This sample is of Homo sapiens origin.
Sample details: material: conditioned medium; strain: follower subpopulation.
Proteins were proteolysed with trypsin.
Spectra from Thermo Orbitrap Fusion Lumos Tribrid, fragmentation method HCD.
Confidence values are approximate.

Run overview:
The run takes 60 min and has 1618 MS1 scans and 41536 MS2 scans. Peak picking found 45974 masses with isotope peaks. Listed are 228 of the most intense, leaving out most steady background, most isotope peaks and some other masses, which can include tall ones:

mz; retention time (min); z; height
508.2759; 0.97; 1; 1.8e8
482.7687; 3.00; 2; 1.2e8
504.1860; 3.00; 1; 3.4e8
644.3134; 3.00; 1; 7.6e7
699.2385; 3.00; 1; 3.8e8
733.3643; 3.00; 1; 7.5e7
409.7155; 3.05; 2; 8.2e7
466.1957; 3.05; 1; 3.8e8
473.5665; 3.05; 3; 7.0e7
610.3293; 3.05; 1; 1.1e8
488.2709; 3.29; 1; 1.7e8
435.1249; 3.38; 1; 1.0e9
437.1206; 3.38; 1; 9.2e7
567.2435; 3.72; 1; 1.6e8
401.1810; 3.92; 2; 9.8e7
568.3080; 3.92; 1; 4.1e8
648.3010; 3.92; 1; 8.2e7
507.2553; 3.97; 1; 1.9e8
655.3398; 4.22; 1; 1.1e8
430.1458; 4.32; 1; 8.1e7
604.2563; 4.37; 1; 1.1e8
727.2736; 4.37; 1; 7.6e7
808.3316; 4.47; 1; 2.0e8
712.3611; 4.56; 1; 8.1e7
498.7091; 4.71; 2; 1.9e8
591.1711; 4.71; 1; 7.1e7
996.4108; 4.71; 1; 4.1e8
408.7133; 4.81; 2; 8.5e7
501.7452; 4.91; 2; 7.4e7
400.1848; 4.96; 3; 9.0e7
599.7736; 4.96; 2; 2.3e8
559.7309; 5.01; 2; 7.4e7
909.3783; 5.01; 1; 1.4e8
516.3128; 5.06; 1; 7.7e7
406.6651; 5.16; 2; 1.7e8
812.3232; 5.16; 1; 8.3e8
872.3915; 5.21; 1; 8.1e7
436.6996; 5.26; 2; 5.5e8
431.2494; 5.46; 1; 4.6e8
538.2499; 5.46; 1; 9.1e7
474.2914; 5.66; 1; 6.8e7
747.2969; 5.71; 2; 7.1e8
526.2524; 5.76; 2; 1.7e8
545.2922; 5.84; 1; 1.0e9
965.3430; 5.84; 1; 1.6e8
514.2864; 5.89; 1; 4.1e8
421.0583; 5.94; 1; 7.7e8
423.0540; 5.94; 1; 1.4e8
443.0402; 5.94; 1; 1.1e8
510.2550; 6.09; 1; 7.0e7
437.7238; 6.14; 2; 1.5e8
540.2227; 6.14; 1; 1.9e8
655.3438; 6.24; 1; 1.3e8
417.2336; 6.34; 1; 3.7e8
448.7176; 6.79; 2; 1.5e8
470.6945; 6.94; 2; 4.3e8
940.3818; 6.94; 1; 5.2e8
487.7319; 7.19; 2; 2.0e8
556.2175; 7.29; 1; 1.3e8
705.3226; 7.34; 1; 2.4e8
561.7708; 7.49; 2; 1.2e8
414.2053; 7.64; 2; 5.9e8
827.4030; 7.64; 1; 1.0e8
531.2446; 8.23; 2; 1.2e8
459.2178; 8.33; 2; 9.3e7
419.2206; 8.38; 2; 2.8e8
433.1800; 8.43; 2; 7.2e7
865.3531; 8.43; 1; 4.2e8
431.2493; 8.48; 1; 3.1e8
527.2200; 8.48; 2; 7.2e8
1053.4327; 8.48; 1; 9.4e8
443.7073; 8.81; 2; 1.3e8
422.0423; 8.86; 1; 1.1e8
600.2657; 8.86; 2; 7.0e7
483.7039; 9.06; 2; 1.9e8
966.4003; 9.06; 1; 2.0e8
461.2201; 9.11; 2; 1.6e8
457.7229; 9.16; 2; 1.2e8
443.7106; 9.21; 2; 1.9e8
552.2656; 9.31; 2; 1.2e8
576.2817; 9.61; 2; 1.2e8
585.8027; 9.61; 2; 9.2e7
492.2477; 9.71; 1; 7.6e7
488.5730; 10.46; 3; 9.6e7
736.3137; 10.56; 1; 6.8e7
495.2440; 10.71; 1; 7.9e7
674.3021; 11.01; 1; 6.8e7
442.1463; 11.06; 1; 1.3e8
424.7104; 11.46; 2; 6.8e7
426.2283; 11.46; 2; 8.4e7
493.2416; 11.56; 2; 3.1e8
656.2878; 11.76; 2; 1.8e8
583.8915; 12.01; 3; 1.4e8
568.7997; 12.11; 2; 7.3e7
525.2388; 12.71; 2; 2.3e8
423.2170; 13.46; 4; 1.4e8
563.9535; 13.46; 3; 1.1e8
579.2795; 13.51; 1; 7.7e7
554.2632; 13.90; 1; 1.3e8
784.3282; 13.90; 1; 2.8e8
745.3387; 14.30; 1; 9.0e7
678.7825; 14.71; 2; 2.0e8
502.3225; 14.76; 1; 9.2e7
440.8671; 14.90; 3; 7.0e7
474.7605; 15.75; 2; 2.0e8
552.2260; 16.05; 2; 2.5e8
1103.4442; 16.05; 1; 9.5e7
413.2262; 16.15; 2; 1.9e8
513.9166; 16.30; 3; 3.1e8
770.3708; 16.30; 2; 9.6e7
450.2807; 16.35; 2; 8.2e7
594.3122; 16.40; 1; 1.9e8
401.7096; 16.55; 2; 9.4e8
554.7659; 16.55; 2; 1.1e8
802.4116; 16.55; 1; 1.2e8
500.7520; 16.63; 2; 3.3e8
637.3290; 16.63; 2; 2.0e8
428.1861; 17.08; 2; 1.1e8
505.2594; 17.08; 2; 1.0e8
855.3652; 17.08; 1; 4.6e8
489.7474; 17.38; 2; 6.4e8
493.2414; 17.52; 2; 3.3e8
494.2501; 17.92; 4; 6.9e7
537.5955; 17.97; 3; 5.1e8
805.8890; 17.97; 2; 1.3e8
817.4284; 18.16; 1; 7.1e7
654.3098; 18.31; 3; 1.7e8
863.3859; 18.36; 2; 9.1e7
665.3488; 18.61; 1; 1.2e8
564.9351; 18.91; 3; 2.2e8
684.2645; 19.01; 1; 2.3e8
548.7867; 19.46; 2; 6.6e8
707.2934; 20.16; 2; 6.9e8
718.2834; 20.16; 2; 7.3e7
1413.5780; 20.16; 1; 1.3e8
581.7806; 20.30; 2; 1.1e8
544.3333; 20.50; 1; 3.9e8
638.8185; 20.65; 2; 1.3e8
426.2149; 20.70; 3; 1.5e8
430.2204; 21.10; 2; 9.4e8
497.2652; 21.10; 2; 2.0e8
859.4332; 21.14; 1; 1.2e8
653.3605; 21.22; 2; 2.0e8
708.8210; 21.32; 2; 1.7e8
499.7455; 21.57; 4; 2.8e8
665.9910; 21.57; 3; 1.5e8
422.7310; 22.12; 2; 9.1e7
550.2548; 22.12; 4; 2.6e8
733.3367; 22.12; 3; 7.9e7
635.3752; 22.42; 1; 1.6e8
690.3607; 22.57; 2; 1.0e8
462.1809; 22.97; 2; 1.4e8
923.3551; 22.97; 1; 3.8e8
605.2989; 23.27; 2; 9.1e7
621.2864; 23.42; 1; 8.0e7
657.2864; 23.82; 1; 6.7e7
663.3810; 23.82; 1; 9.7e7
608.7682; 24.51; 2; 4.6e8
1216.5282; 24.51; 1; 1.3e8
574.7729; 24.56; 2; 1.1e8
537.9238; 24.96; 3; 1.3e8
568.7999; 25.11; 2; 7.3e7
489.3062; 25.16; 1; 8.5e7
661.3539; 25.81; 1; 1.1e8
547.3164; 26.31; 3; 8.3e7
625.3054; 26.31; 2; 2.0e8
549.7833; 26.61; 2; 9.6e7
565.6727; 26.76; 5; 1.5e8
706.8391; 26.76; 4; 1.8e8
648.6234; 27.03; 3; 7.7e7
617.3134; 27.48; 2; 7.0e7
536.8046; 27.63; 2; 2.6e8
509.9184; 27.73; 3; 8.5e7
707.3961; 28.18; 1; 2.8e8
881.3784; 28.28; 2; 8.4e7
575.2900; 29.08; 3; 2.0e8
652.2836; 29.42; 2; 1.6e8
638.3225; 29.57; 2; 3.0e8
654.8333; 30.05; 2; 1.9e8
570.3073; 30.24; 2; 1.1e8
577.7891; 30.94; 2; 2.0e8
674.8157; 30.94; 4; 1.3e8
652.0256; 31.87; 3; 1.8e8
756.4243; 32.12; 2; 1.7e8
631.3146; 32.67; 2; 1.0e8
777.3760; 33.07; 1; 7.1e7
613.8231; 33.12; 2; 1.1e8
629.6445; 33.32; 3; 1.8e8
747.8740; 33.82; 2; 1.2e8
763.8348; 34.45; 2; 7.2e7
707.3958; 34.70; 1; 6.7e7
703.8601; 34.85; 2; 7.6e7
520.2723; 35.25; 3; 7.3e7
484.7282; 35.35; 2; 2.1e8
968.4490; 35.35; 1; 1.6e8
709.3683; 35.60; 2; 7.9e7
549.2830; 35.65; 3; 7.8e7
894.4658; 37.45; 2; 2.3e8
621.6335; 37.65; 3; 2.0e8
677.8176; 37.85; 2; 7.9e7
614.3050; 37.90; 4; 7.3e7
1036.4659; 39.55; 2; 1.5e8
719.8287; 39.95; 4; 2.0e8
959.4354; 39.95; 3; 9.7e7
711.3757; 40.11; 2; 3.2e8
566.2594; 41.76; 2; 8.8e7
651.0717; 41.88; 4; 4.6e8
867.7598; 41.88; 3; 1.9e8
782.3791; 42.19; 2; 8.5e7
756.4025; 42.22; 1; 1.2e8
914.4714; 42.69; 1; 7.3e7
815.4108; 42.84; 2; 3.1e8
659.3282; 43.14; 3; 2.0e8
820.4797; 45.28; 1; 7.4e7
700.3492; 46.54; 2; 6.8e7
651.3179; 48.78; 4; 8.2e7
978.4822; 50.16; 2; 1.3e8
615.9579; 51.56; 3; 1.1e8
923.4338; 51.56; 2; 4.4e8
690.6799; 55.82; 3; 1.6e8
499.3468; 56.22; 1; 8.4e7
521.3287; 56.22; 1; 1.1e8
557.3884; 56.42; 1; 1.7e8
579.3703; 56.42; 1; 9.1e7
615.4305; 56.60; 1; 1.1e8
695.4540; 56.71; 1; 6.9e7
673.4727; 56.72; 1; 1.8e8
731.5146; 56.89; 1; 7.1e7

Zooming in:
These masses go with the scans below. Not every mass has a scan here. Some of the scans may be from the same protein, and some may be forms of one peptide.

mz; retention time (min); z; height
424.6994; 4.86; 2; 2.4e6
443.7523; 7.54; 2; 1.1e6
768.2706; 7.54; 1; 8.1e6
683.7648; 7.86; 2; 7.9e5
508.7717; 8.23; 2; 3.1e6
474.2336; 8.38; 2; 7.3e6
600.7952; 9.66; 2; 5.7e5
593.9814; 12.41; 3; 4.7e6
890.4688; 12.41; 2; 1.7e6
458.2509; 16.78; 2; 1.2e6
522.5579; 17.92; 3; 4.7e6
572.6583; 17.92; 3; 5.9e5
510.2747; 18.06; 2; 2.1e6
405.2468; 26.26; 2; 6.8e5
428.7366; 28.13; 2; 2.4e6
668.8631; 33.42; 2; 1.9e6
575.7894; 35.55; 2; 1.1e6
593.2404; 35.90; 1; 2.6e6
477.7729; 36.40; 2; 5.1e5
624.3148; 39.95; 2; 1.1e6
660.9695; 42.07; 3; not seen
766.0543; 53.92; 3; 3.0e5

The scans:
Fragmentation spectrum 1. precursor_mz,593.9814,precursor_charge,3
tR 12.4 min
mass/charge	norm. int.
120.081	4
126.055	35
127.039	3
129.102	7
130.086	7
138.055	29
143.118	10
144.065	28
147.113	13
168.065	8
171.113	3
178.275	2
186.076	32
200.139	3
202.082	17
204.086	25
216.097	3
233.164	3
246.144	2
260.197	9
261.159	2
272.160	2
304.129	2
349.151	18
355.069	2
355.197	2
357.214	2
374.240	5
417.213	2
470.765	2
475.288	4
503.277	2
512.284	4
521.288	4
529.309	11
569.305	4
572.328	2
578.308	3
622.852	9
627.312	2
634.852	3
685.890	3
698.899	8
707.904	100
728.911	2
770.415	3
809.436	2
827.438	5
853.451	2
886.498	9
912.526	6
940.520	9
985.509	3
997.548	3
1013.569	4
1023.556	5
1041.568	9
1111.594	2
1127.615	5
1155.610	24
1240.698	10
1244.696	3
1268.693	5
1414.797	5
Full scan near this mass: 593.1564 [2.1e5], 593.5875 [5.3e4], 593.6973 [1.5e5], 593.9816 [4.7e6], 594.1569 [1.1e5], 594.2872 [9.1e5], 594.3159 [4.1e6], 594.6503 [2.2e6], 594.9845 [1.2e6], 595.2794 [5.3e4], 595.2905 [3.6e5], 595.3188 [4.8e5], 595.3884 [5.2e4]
Fragment ions:
- 147.113: y(1)
- 260.197: y(2)
- 374.240: y(3)
- 475.288: y(4)
- 886.498: y(9)
- 572.328: y(11) 2+
- 1244.696: y(12)
- 622.852: y(12) 2+
- 171.113: b(2)
- 272.160: b(3)
- 529.309: b(5)
- 770.415: b(8)
- 827.438: b(9)
- 940.520: b(10)
- 470.765: b(10) 2+
- 1041.568: b(11)
- 521.288: b(11) 2+
- 1155.610: b(12)
- 578.308: b(12) 2+
- 1268.693: b(13)
- 634.852: b(13) 2+
- 129.102: y(1)-H2O
- 130.086: y(1)-NH3
- 357.214: y(3)-NH3
- 355.197: b(4)-H2O
- 512.284: b(5)-NH3
- 1023.556: b(11)-H2O
- 569.305: b(12)-H2O 2+
- 143.118: a(2)
- 912.526: a(10)
- 1013.569: a(11)
- 1127.615: a(12)
- 1240.698: a(13)
- 138.055: HexNAc fragment oxonium
- 144.065: HexNAc fragment oxonium
- 168.065: HexNAc-2H2O oxonium
- 186.076: HexNAc-H2O oxonium
- 204.086: HexNAc oxonium
- 707.904: Y0 2+
- 1414.797: Y0
- 202.082: internal GSG
- 216.097: internal TN
Top hit: GLTTRPGSGLTNIK + O-linked sugar of composition HexNAc1Hex1 (+365.132 Da) (site open) - 90%

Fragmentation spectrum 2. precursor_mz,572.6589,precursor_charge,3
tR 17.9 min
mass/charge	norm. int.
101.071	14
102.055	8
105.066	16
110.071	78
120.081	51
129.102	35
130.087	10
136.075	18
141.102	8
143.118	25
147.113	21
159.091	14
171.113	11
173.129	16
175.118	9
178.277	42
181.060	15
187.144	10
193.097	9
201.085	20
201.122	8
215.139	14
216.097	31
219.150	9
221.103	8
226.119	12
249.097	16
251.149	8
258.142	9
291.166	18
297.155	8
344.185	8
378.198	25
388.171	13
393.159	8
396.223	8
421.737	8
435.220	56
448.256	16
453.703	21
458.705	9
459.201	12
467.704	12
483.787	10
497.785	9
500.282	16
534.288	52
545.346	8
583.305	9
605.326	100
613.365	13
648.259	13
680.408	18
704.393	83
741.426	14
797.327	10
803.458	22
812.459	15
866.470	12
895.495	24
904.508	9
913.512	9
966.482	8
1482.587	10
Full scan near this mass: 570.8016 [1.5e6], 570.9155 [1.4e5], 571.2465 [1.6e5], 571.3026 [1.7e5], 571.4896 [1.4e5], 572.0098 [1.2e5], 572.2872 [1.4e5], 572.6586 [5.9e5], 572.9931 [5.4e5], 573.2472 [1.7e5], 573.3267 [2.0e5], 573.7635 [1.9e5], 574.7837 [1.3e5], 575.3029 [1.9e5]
Fragment ions:
- 147.113: y(1)
- 291.166: y(3)
- 378.198: y(4)
- 435.220: y(5)
- 534.288: y(6)
- 605.326: y(7)
- 704.393: y(8)
- 803.458: y(9)
- 904.508: y(10)
- 216.097: b(2)
- 500.282: b(5)
- 613.365: b(6)
- 741.426: b(7)
- 812.459: b(8)
- 913.512: b(9)
- 129.102: y(1)-H2O
- 130.087: y(1)-NH3
- 344.185: y(8)-NH3 2+
- 895.495: b(9)-H2O
- 448.256: b(9)-H2O 2+
- 497.785: b(10)-H2O 2+
- 143.118: internal VA-CO
- 171.113: internal VA
- 173.129: internal TV-CO
- 201.122: internal TV
- 101.071: imm(Q)
Top hit: SQGKVLQATVVAVGSGSK - 99%

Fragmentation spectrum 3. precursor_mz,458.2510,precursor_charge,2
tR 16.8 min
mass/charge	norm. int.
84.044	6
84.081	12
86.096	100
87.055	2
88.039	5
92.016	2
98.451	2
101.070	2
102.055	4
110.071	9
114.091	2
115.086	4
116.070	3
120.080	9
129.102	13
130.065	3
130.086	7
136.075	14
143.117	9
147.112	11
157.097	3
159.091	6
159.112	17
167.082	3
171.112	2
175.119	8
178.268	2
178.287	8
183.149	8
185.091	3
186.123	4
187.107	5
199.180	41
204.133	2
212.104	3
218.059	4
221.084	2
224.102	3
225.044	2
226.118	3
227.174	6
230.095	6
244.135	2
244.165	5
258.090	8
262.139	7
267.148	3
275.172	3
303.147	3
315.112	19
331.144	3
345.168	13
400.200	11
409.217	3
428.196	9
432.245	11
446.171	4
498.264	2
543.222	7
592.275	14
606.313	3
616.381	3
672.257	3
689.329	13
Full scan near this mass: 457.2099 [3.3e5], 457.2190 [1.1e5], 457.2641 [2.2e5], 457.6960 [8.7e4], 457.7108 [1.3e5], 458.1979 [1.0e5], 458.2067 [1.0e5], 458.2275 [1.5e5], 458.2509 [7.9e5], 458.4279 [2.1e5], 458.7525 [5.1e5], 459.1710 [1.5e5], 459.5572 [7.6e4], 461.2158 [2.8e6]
Fragment ions:
- 147.112: y(1)
- 262.139: y(2)
- 432.245: y(4)
- 592.275: y(5)
- 689.329: y(6)
- 345.168: y(6) 2+
- 227.174: b(2)
- 129.102: y(1)-H2O
- 130.086: y(1)-NH3
- 199.180: a(2)
- 143.117: internal GI-CO
- 171.112: internal GI
- 218.059: internal C[Carbamidomethyl]G
- 230.095: internal PC[Carbamidomethyl]-CO
- 258.090: internal PC[Carbamidomethyl]
- 315.112: internal PC[Carbamidomethyl]G
- 331.144: internal C[Carbamidomethyl]GI
- 428.196: internal LPC[Carbamidomethyl]G
- 446.171: internal C[Carbamidomethyl]GID
- 543.222: internal PC[Carbamidomethyl]GID
- 84.081: imm(K-NH3)
- 86.096: imm(L/I)
- 88.039: imm(D)
Top hit: LLPC[Carbamidomethyl]GIDK - 98%

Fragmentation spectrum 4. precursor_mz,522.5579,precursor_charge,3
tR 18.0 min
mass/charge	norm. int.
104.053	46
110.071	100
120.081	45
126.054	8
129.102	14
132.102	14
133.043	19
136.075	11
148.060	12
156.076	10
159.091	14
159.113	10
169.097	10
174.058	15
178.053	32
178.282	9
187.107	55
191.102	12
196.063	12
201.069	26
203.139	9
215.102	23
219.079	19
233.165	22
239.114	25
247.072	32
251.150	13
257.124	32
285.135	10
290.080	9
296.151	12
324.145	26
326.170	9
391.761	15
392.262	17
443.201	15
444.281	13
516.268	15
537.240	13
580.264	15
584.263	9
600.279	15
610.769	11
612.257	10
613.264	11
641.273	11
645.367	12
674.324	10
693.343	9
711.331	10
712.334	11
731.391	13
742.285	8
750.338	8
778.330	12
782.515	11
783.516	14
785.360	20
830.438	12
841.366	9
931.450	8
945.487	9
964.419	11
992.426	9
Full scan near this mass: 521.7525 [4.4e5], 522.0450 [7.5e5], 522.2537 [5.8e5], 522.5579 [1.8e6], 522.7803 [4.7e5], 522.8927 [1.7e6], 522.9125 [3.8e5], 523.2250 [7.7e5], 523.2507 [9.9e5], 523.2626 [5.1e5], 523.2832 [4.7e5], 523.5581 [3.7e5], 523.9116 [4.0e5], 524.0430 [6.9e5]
Fragment ions:
- 257.124: y(2)
- 443.201: y(3)
- 580.264: y(4)
- 693.343: y(5)
- 931.450: y(7)
- 610.769: y(9) 2+
- 247.072: b(2)
- 239.114: y(2)-H2O
- 219.079: a(2)
- 104.053: imm(M)
- 110.071: imm(H)
- 133.043: imm(C(cam))
- 159.091: imm(W)
Top hit: MDVC[Carbamidomethyl]ETHLHWHT - 99%

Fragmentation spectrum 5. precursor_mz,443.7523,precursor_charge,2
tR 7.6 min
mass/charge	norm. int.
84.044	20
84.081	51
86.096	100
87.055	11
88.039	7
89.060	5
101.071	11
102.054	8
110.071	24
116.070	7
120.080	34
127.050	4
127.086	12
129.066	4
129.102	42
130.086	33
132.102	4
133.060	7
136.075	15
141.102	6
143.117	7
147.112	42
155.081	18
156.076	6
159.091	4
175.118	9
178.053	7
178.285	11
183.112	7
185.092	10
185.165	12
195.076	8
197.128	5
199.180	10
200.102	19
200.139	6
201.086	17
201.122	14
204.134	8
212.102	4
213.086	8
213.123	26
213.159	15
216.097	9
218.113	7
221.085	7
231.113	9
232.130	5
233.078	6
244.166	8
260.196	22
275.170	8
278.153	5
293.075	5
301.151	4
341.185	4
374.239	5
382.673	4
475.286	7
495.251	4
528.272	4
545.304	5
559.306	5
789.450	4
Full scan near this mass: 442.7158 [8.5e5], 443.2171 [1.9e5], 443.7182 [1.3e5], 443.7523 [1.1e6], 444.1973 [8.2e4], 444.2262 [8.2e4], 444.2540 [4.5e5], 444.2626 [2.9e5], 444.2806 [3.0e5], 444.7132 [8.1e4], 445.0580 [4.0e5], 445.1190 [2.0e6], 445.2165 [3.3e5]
Fragment ions:
- 147.112: y(1)
- 260.196: y(2)
- 374.239: y(3)
- 475.286: y(4)
- 789.450: y(8)
- 155.081: b(2)
- 129.102: y(1)-H2O
- 130.086: y(1)-NH3
- 495.251: b(6)-H2O
- 127.086: a(2)
- 84.081: imm(K-NH3)
- 86.096: imm(L/I)
- 87.055: imm(N)
Top hit: PGSGLTNIK - 99%

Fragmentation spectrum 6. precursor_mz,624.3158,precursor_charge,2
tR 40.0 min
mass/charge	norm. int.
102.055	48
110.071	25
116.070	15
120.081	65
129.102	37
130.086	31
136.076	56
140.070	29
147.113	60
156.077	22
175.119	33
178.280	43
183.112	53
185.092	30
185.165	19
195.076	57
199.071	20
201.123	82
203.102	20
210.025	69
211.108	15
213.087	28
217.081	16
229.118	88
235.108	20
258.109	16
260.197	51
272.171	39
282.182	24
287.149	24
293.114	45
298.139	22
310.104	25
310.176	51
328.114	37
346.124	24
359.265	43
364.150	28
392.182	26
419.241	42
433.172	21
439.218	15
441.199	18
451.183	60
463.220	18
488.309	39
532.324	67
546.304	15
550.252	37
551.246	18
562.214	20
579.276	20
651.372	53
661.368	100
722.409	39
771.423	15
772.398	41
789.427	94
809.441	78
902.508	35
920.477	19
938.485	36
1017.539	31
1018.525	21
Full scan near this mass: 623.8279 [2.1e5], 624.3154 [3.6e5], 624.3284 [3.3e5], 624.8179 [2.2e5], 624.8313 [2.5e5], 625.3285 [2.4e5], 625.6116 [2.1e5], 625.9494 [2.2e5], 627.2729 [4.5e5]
Fragment ions:
- 116.070: y(1)
- 272.171: y(2)
- 419.241: y(3)
- 532.324: y(4)
- 661.368: y(5)
- 789.427: y(6)
- 902.508: y(7)
- 1017.539: y(8)
- 346.124: b(3)
- 771.423: y(6)-H2O
- 772.398: y(6)-NH3
- 213.087: b(2)-H2O
- 328.114: b(3)-H2O
- 441.199: b(4)-H2O
- 102.055: a(1)
- 203.102: a(2)
- 546.304: internal ELFR
- 120.081: imm(F)
Top hit: ETDLQELFRP - 99%

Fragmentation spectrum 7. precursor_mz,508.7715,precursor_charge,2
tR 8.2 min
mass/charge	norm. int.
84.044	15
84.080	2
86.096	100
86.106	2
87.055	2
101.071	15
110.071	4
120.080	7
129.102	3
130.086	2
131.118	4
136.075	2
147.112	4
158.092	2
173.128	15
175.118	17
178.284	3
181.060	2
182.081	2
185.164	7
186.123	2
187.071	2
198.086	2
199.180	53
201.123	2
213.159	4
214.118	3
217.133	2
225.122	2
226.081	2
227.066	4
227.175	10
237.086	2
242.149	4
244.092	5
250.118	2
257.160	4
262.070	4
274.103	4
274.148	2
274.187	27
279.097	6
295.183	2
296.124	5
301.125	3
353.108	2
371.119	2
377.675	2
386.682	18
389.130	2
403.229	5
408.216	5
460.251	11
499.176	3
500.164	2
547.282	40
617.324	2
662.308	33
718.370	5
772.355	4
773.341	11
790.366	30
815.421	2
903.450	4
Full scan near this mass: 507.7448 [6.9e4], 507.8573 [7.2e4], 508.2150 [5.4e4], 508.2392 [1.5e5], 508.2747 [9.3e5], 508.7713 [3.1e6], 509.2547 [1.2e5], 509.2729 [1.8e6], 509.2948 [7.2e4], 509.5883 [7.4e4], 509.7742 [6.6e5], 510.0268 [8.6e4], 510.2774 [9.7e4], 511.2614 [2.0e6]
Fragment ions:
- 175.118: y(1)
- 274.187: y(2)
- 403.229: y(3)
- 460.251: y(4)
- 547.282: y(5)
- 274.148: y(5) 2+
- 662.308: y(6)
- 790.366: y(7)
- 903.450: y(8)
- 227.175: b(2)
- 158.092: y(1)-NH3
- 257.160: y(2)-NH3
- 772.355: y(7)-H2O
- 773.341: y(7)-NH3
- 386.682: y(7)-H2O 2+
- 199.180: a(2)
- 187.071: internal GE
- 242.149: internal LQ
- 244.092: internal QD
- 274.103: internal SGE
- 389.130: internal DSGE
- 84.044: imm(E-H2O)
- 86.096: imm(L/I)
- 101.071: imm(Q)
Top hit: LLQDSGEVR - 99%

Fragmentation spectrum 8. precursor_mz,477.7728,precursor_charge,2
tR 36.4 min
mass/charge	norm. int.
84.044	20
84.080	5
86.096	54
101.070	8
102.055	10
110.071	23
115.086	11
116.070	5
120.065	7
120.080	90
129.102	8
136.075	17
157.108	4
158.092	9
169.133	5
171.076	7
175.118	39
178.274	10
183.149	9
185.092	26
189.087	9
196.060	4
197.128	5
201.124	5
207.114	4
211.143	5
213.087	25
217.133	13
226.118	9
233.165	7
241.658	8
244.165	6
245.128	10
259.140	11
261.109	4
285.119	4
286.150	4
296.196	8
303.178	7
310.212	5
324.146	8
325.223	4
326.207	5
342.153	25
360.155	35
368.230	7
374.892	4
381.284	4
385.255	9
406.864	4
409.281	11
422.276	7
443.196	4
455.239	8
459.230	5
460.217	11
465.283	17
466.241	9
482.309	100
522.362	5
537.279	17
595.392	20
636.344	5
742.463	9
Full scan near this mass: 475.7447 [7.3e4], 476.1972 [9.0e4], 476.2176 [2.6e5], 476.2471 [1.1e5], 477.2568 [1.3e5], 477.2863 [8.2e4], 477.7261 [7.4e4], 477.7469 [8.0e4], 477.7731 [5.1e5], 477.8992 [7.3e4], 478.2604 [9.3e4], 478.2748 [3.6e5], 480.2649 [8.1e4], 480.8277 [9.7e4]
Fragment ions:
- 175.118: y(1)
- 385.255: y(3)
- 482.309: y(4)
- 241.658: y(4) 2+
- 595.392: y(5)
- 742.463: y(6)
- 213.087: b(2)
- 360.155: b(3)
- 157.108: y(1)-H2O
- 158.092: y(1)-NH3
- 368.230: y(3)-NH3
- 465.283: y(4)-NH3
- 185.092: a(2)
- 183.149: internal LP-CO
- 211.143: internal LP
- 217.133: internal PF-CO
- 245.128: internal PF
- 86.096: imm(L/I)
- 120.080: imm(F)
Top hit: DPFLPPLR - 98%

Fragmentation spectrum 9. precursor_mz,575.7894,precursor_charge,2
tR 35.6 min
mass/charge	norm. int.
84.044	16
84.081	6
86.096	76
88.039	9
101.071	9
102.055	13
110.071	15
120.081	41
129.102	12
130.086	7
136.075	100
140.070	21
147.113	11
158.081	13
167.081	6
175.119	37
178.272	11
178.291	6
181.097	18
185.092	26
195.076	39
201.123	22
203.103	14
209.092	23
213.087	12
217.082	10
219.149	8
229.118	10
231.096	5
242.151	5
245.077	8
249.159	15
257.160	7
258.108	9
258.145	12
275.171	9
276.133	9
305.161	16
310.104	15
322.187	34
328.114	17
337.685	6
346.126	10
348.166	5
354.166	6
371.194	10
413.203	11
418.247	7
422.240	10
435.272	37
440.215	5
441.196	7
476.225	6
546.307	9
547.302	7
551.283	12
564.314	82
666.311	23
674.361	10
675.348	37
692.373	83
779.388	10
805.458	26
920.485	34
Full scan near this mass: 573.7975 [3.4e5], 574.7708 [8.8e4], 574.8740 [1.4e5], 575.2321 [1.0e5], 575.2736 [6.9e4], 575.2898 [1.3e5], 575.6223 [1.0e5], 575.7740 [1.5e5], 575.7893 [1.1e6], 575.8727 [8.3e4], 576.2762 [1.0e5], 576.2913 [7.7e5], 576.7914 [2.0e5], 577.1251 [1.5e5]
Compared with scan 6, this peptide measures about 97.05 Da lighter. The peaks in common include that scan's b(3). Shifted by that mass: that scan's y(2) to 175.119 (y(1) here), y(3) to 322.187 (y(2) here), y(4) to 435.272 (y(3) here), y(5) to 564.314 (y(4) here), y(6) to 692.373 (y(5) here).
Fragment ions:
- 175.119: y(1)
- 322.187: y(2)
- 435.272: y(3)
- 564.314: y(4)
- 692.373: y(5)
- 805.458: y(6)
- 920.485: y(7)
- 231.096: b(2)
- 346.126: b(3)
- 305.161: y(2)-NH3
- 418.247: y(3)-NH3
- 546.307: y(4)-H2O
- 674.361: y(5)-H2O
- 675.348: y(5)-NH3
- 337.685: y(5)-H2O 2+
- 213.087: b(2)-H2O
- 328.114: b(3)-H2O
- 441.196: b(4)-H2O
- 102.055: a(1)
- 203.103: a(2)
- 201.123: internal DL-CO
- 217.082: internal TD
- 229.118: internal DL
- 242.151: internal LQ
- 258.108: internal QE
- 371.194: internal LQE
- 84.044: imm(E-H2O)
- 86.096: imm(L/I)
- 88.039: imm(D)
- 101.071: imm(Q)
- 120.081: imm(F)
Top hit: ETDLQELFR - 99%

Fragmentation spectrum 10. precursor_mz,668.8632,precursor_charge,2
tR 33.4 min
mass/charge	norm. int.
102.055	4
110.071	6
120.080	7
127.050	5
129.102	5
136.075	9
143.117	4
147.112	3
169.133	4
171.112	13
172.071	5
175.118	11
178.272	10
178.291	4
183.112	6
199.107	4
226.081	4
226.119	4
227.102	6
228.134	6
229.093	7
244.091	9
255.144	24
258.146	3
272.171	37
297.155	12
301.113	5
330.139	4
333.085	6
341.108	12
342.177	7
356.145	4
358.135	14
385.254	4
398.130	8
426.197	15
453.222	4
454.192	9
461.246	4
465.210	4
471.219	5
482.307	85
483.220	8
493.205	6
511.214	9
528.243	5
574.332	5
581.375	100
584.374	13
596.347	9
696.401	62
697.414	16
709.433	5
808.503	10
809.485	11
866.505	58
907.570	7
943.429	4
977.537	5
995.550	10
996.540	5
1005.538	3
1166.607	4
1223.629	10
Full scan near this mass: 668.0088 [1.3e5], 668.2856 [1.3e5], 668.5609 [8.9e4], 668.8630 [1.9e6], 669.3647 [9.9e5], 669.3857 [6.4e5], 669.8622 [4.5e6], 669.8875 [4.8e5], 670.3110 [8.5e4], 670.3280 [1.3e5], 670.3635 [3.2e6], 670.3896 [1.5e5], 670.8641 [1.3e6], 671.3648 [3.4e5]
Fragment ions:
- 175.118: y(1)
- 272.171: y(2)
- 385.254: y(3)
- 482.307: y(4)
- 581.375: y(5)
- 696.401: y(6)
- 809.485: y(7)
- 866.505: y(8)
- 995.550: y(9)
- 1166.607: y(11)
- 1223.629: y(12)
- 171.112: b(2)
- 228.134: b(3)
- 342.177: b(4)
- 471.219: b(5)
- 528.243: b(6)
- 255.144: y(2)-NH3
- 977.537: y(9)-H2O
- 454.192: b(5)-NH3
- 511.214: b(6)-NH3
- 143.117: a(2)
- 172.071: internal GN
- 226.081: internal NE-H2O
- 229.093: internal GGN
- 244.091: internal NE
- 301.113: internal GNE
- 358.135: internal GGNE
- 102.055: imm(E)
Top hit: IGGNEGIDVPIPR - 99%

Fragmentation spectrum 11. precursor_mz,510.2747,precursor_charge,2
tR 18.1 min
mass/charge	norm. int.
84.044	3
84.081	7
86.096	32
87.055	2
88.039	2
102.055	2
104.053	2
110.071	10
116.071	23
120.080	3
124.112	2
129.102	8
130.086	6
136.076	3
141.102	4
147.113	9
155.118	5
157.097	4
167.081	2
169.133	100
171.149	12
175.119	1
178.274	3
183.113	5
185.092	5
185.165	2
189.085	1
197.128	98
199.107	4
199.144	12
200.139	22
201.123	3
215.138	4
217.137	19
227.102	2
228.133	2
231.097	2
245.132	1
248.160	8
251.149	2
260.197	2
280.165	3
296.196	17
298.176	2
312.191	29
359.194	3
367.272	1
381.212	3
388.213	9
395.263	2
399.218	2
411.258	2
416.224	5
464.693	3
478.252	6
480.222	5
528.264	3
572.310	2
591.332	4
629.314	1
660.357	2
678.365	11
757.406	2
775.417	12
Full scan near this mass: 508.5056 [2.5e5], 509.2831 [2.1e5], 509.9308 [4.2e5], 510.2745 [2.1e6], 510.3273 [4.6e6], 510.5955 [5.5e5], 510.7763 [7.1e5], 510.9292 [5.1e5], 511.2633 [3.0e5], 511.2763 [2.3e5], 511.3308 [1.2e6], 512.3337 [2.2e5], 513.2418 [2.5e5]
Fragment ions:
- 147.113: y(1)
- 248.160: y(2)
- 478.252: y(4)
- 591.332: y(5)
- 678.365: y(6)
- 775.417: y(7)
- 388.213: y(7) 2+
- 245.132: b(2)
- 129.102: y(1)-H2O
- 130.086: y(1)-NH3
- 359.194: y(3)-H2O
- 660.357: y(6)-H2O
- 757.406: y(7)-H2O
- 217.137: a(2)
- 280.165: internal PSL-H2O
- 298.176: internal PSL
- 528.264: internal PSLTE
- 629.314: internal PSLTET
- 84.044: imm(E-H2O)
- 84.081: imm(K-NH3)
- 86.096: imm(L/I)
- 102.055: imm(E)
- 104.053: imm(M)
Top hit: LMPSLTETK - 99%

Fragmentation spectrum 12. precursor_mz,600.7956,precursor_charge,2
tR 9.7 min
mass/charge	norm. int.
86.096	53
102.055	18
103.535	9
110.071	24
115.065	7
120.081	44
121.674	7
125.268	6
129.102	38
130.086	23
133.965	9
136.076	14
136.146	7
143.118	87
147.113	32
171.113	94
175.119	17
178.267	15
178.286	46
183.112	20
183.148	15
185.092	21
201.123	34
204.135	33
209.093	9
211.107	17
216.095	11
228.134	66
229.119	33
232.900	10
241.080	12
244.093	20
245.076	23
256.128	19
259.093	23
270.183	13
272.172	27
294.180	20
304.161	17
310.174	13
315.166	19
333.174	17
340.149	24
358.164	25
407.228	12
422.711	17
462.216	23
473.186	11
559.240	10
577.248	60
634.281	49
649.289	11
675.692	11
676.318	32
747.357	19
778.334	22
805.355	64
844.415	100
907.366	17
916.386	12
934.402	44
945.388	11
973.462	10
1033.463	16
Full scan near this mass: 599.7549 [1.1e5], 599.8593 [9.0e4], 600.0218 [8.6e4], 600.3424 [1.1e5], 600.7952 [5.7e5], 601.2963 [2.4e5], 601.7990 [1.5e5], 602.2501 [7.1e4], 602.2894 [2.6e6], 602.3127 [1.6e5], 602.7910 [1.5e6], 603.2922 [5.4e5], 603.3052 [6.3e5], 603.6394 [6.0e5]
Fragment ions:
- 175.119: y(1)
- 304.161: y(2)
- 634.281: y(5)
- 747.357: y(6)
- 844.415: y(7)
- 422.711: y(7) 2+
- 973.462: y(8)
- 228.134: b(2)
- 211.107: b(2)-NH3
- 340.149: b(3)-NH3
- 315.166: internal LSN
- 86.096: imm(L/I)
- 102.055: imm(E)
Top hit: LNEPLSNEER - 99%

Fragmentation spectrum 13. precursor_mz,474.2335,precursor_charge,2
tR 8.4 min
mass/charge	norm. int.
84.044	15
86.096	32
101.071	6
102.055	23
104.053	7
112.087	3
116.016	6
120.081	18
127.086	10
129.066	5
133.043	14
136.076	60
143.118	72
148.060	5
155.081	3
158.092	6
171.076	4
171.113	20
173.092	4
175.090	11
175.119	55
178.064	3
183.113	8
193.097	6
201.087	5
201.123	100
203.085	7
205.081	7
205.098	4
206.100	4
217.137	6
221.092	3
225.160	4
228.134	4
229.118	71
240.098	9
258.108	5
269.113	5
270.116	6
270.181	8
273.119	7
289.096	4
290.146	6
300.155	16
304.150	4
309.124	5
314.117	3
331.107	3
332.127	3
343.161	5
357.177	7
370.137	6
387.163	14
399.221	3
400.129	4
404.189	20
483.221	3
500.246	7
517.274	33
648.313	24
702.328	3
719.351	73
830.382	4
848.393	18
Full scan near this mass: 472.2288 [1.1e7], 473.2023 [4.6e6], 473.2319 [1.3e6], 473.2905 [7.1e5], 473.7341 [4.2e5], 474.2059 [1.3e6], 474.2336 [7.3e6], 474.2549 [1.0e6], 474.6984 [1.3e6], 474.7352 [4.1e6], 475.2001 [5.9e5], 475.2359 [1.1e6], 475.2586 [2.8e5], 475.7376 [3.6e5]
Fragment ions:
- 175.119: y(1)
- 290.146: y(2)
- 404.189: y(3)
- 517.274: y(4)
- 648.313: y(5)
- 719.351: y(6)
- 848.393: y(7)
- 229.118: b(2)
- 300.155: b(3)
- 158.092: y(1)-NH3
- 273.119: y(2)-NH3
- 387.163: y(3)-NH3
- 500.246: y(4)-NH3
- 702.328: y(6)-NH3
- 830.382: y(7)-H2O
- 201.123: a(2)
- 173.092: internal EA-CO
- 175.090: internal AM-CO
- 201.087: internal EA
- 203.085: internal AM
- 228.134: internal LN
- 314.117: internal EAM-H2O
- 332.127: internal EAM
- 343.161: internal LND
- 84.044: imm(E-H2O)
- 86.096: imm(L/I)
- 102.055: imm(E)
- 104.053: imm(M)
- 112.087: imm(R-NH3)
Top hit: VEAMLNDR - 99%

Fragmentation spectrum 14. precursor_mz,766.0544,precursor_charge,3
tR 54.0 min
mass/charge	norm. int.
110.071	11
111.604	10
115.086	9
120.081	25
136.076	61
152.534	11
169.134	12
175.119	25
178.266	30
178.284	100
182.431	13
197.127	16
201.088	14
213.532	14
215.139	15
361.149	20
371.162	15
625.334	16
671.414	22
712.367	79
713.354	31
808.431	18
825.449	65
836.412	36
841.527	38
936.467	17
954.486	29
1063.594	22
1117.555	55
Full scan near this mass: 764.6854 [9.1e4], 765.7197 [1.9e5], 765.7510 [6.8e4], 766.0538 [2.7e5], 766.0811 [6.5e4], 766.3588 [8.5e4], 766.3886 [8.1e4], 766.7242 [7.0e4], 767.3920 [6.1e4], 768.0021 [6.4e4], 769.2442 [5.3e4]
Fragment ions: none
Top hit: not identified

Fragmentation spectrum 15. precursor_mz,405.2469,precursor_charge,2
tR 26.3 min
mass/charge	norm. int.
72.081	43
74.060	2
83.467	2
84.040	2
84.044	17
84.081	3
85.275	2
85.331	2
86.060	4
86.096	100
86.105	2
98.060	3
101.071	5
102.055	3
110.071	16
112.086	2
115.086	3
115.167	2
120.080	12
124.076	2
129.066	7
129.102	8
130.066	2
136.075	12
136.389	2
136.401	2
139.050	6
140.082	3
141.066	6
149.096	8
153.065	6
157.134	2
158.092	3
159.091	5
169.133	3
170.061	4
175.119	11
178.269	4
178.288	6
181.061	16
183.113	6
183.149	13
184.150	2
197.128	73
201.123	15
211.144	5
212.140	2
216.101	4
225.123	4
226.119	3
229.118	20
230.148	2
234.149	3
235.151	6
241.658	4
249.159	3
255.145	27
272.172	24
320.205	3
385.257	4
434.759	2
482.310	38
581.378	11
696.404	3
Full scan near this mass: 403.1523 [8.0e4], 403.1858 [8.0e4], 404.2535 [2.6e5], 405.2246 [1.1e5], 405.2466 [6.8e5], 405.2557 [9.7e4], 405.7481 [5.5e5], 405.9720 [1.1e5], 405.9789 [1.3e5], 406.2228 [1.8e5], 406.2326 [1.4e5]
Against scan 10, this peptide measures about 527.23 Da lighter. Shared peaks include scan 10's y(1), y(2), y(3), y(4), y(5) and y(6).
Fragment ions:
- 175.119: y(1)
- 272.172: y(2)
- 385.257: y(3)
- 482.310: y(4)
- 241.658: y(4) 2+
- 581.378: y(5)
- 696.404: y(6)
- 229.118: b(2)
- 158.092: y(1)-NH3
- 255.145: y(2)-NH3
- 201.123: a(2)
- 169.133: internal VP-CO
- 183.149: internal PI-CO
- 197.128: internal VP
- 211.144: internal PI
- 72.081: imm(V)
- 86.096: imm(L/I)
- 112.086: imm(R-NH3)
- 184.150: internal PI-CO isotope
Top hit: IDVPIPR - 99%

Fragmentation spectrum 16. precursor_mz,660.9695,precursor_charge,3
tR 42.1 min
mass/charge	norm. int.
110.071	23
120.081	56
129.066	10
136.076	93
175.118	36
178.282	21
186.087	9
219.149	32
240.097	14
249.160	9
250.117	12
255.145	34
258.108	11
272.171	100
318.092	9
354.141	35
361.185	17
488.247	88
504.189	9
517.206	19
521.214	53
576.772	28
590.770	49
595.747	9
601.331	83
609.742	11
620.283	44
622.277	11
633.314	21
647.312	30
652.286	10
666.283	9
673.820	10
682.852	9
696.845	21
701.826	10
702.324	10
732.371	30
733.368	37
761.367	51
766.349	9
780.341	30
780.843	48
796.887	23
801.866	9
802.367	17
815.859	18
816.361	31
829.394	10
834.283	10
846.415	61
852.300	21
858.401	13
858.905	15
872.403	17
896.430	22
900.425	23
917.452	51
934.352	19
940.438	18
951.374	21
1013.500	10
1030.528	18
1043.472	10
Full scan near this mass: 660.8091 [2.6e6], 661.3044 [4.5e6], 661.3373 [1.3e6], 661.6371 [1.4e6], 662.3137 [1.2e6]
Fragment ions:
- 175.118: y(1)
- 272.171: y(2)
- 488.247: y(4)
- 601.331: y(5)
- 732.371: y(6)
- 846.415: y(7)
- 917.452: y(8)
- 1030.528: y(9)
- 258.108: b(2)
- 852.300: b(7)
- 951.374: b(8)
- 255.145: y(2)-NH3
- 829.394: y(7)-NH3
- 900.425: y(8)-NH3
- 1013.500: y(9)-NH3
- 240.097: b(2)-H2O
- 354.141: b(3)-H2O
- 517.206: b(4)-H2O
- 834.283: b(7)-H2O
- 186.087: internal AN
- 318.092: internal SDD
- 136.076: imm(Y)
Top hit: EQNYSDDVLANMISEPR - 99%

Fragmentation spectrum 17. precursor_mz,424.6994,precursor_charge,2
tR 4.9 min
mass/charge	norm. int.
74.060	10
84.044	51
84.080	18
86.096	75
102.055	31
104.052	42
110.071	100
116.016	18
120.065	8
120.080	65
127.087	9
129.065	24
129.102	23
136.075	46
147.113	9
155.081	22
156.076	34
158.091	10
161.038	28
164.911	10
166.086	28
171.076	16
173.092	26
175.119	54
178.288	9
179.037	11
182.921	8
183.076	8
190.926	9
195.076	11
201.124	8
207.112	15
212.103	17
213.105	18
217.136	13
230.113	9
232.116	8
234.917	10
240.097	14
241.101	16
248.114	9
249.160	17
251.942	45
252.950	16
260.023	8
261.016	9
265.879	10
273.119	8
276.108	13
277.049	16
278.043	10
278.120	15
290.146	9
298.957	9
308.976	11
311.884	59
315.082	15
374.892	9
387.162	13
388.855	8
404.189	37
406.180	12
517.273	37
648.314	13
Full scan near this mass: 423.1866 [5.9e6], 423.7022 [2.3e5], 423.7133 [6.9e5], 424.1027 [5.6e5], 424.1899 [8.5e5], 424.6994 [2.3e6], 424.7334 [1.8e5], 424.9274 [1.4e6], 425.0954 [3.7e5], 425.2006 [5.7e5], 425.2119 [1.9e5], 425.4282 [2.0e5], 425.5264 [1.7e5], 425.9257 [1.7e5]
Against scan 13, the neutral mass is about 99.07 Da lighter. Shared peaks include that scan's y(1), y(2), y(3), y(4) and y(5).
Fragment ions:
- 175.119: y(1)
- 290.146: y(2)
- 404.189: y(3)
- 517.273: y(4)
- 648.314: y(5)
- 158.091: y(1)-NH3
- 273.119: y(2)-NH3
- 387.162: y(3)-NH3
- 183.076: b(2)-H2O
- 102.055: a(1)
- 173.092: a(2)
- 84.044: imm(E-H2O)
- 86.096: imm(L/I)
- 104.052: imm(M)
Top hit: EAMLNDR - 99%

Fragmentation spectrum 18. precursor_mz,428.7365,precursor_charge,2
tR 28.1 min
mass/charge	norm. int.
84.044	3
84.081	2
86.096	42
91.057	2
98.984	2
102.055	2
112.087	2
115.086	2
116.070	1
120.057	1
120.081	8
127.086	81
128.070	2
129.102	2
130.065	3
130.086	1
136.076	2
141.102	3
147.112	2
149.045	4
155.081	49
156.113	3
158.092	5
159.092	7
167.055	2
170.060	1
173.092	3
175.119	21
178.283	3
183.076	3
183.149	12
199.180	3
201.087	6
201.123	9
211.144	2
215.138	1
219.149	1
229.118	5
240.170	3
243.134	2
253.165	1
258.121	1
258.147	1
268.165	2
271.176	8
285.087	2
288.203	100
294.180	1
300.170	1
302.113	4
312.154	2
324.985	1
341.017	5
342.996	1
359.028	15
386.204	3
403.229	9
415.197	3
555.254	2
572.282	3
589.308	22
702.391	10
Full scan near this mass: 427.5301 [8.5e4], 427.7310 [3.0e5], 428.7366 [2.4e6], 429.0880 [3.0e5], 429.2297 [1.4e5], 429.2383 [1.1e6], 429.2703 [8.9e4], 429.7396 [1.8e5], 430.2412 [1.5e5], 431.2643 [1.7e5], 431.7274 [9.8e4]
Fragment ions:
- 175.119: y(1)
- 288.203: y(2)
- 403.229: y(3)
- 589.308: y(4)
- 702.391: y(5)
- 155.081: b(2)
- 268.165: b(3)
- 158.092: y(1)-NH3
- 271.176: y(2)-NH3
- 386.204: y(3)-NH3
- 572.282: y(4)-NH3
- 127.086: a(2)
- 240.170: a(3)
- 183.149: internal PI-CO
- 201.123: internal DL-CO
- 211.144: internal PI
- 229.118: internal DL
- 300.170: internal IW
- 302.113: internal WD
- 415.197: internal IWD
- 86.096: imm(L/I)
- 112.087: imm(R-NH3)
- 159.092: imm(W)
Top hit: GPIWDLR - 98%

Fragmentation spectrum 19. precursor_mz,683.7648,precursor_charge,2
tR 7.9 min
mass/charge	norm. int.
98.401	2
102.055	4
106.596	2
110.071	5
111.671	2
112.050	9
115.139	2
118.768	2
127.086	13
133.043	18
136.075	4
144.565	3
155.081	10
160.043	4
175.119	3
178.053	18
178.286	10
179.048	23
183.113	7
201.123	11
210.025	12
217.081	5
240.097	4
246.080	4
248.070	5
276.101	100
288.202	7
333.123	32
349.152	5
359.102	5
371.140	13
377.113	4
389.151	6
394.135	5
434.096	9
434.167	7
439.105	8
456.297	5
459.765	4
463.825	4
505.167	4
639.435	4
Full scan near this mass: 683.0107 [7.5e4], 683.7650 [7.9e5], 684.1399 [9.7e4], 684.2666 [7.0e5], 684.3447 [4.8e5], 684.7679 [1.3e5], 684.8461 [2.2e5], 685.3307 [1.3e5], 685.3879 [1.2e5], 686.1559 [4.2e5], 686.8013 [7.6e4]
Fragment ions:
- 179.048: y(1)
- 276.101: y(2)
- 333.123: y(3)
- 434.167: y(4)
- 389.151: b(3)
- 371.140: b(3)-H2O
- 102.055: a(1)
- 201.123: a(2)
- 127.086: internal GP-CO
- 155.081: internal GP
- 217.081: internal SE
- 248.070: internal C[Carbamidomethyl]S
- 359.102: internal C[Carbamidomethyl]SE-H2O
- 377.113: internal C[Carbamidomethyl]SE
- 505.167: internal C[Carbamidomethyl]SEQ
- 133.043: imm(C(cam))
Top hit: EVC[Carbamidomethyl]SEQAETGPC[Carbamidomethyl] - 80%

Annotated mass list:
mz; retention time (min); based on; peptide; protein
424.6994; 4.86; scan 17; EAMLNDR; APP (or a close relative)
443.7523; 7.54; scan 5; PGSGLTNIK; APP
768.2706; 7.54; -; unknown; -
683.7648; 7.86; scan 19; EVC[Carbamidomethyl]SEQAETGPC[Carbamidomethyl] (uncertain); APP, if the peptide is right
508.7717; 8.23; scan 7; LLQDSGEVR; EIF5A
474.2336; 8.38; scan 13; VEAMLNDR; APP (or a close relative)
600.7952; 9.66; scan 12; LNEPLSNEER; YWHAG
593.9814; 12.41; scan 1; GLTTRPGSGLTNIK plus O-linked sugar of composition HexNAc1Hex1 (+365.132 Da), site not determined; APP
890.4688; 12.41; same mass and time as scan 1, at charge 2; GLTTRPGSGLTNIK, carrying O-linked sugar of composition HexNAc1Hex1 (+365.132 Da) at an undetermined site; APP
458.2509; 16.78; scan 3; LLPC[Carbamidomethyl]GIDK; APP
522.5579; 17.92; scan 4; MDVC[Carbamidomethyl]ETHLHWHT; APP
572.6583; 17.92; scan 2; SQGKVLQATVVAVGSGSK; HSPE1
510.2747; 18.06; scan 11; LMPSLTETK; APP
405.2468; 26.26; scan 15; IDVPIPR; FUBP1
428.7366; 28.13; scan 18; GPIWDLR; SYNCRIP (or a close relative)
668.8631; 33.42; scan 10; IGGNEGIDVPIPR; FUBP1
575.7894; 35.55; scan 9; ETDLQELFR; EIF3G
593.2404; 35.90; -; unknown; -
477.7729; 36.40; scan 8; DPFLPPLR; CA11
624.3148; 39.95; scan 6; ETDLQELFRP; EIF3G
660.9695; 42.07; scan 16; EQNYSDDVLANMISEPR; APP
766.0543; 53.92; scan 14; unknown; -

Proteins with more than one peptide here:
- Scans 1, 3, 4, 5, 11, 13, 16 and 17: 8 peptides of Amyloid-beta precursor protein (APP, P05067). These scans cover residues 141-152, 171-178, 461-468, 569-585, 593-601 and 649-662 of its 770 residues. 2 of the peptides could also come from a close relative. Scan 19 may belong here too.
- Scans 6 and 9: 2 peptides of Eukaryotic translation initiation factor 3 subunit G (EIF3G, O75821). These scans cover residues 252-261 of its 320 residues.
- Scans 10 and 15: 2 peptides of Far upstream element-binding protein 1 (FUBP1, Q96AE4). These scans cover residues 272-284 of its 644 residues.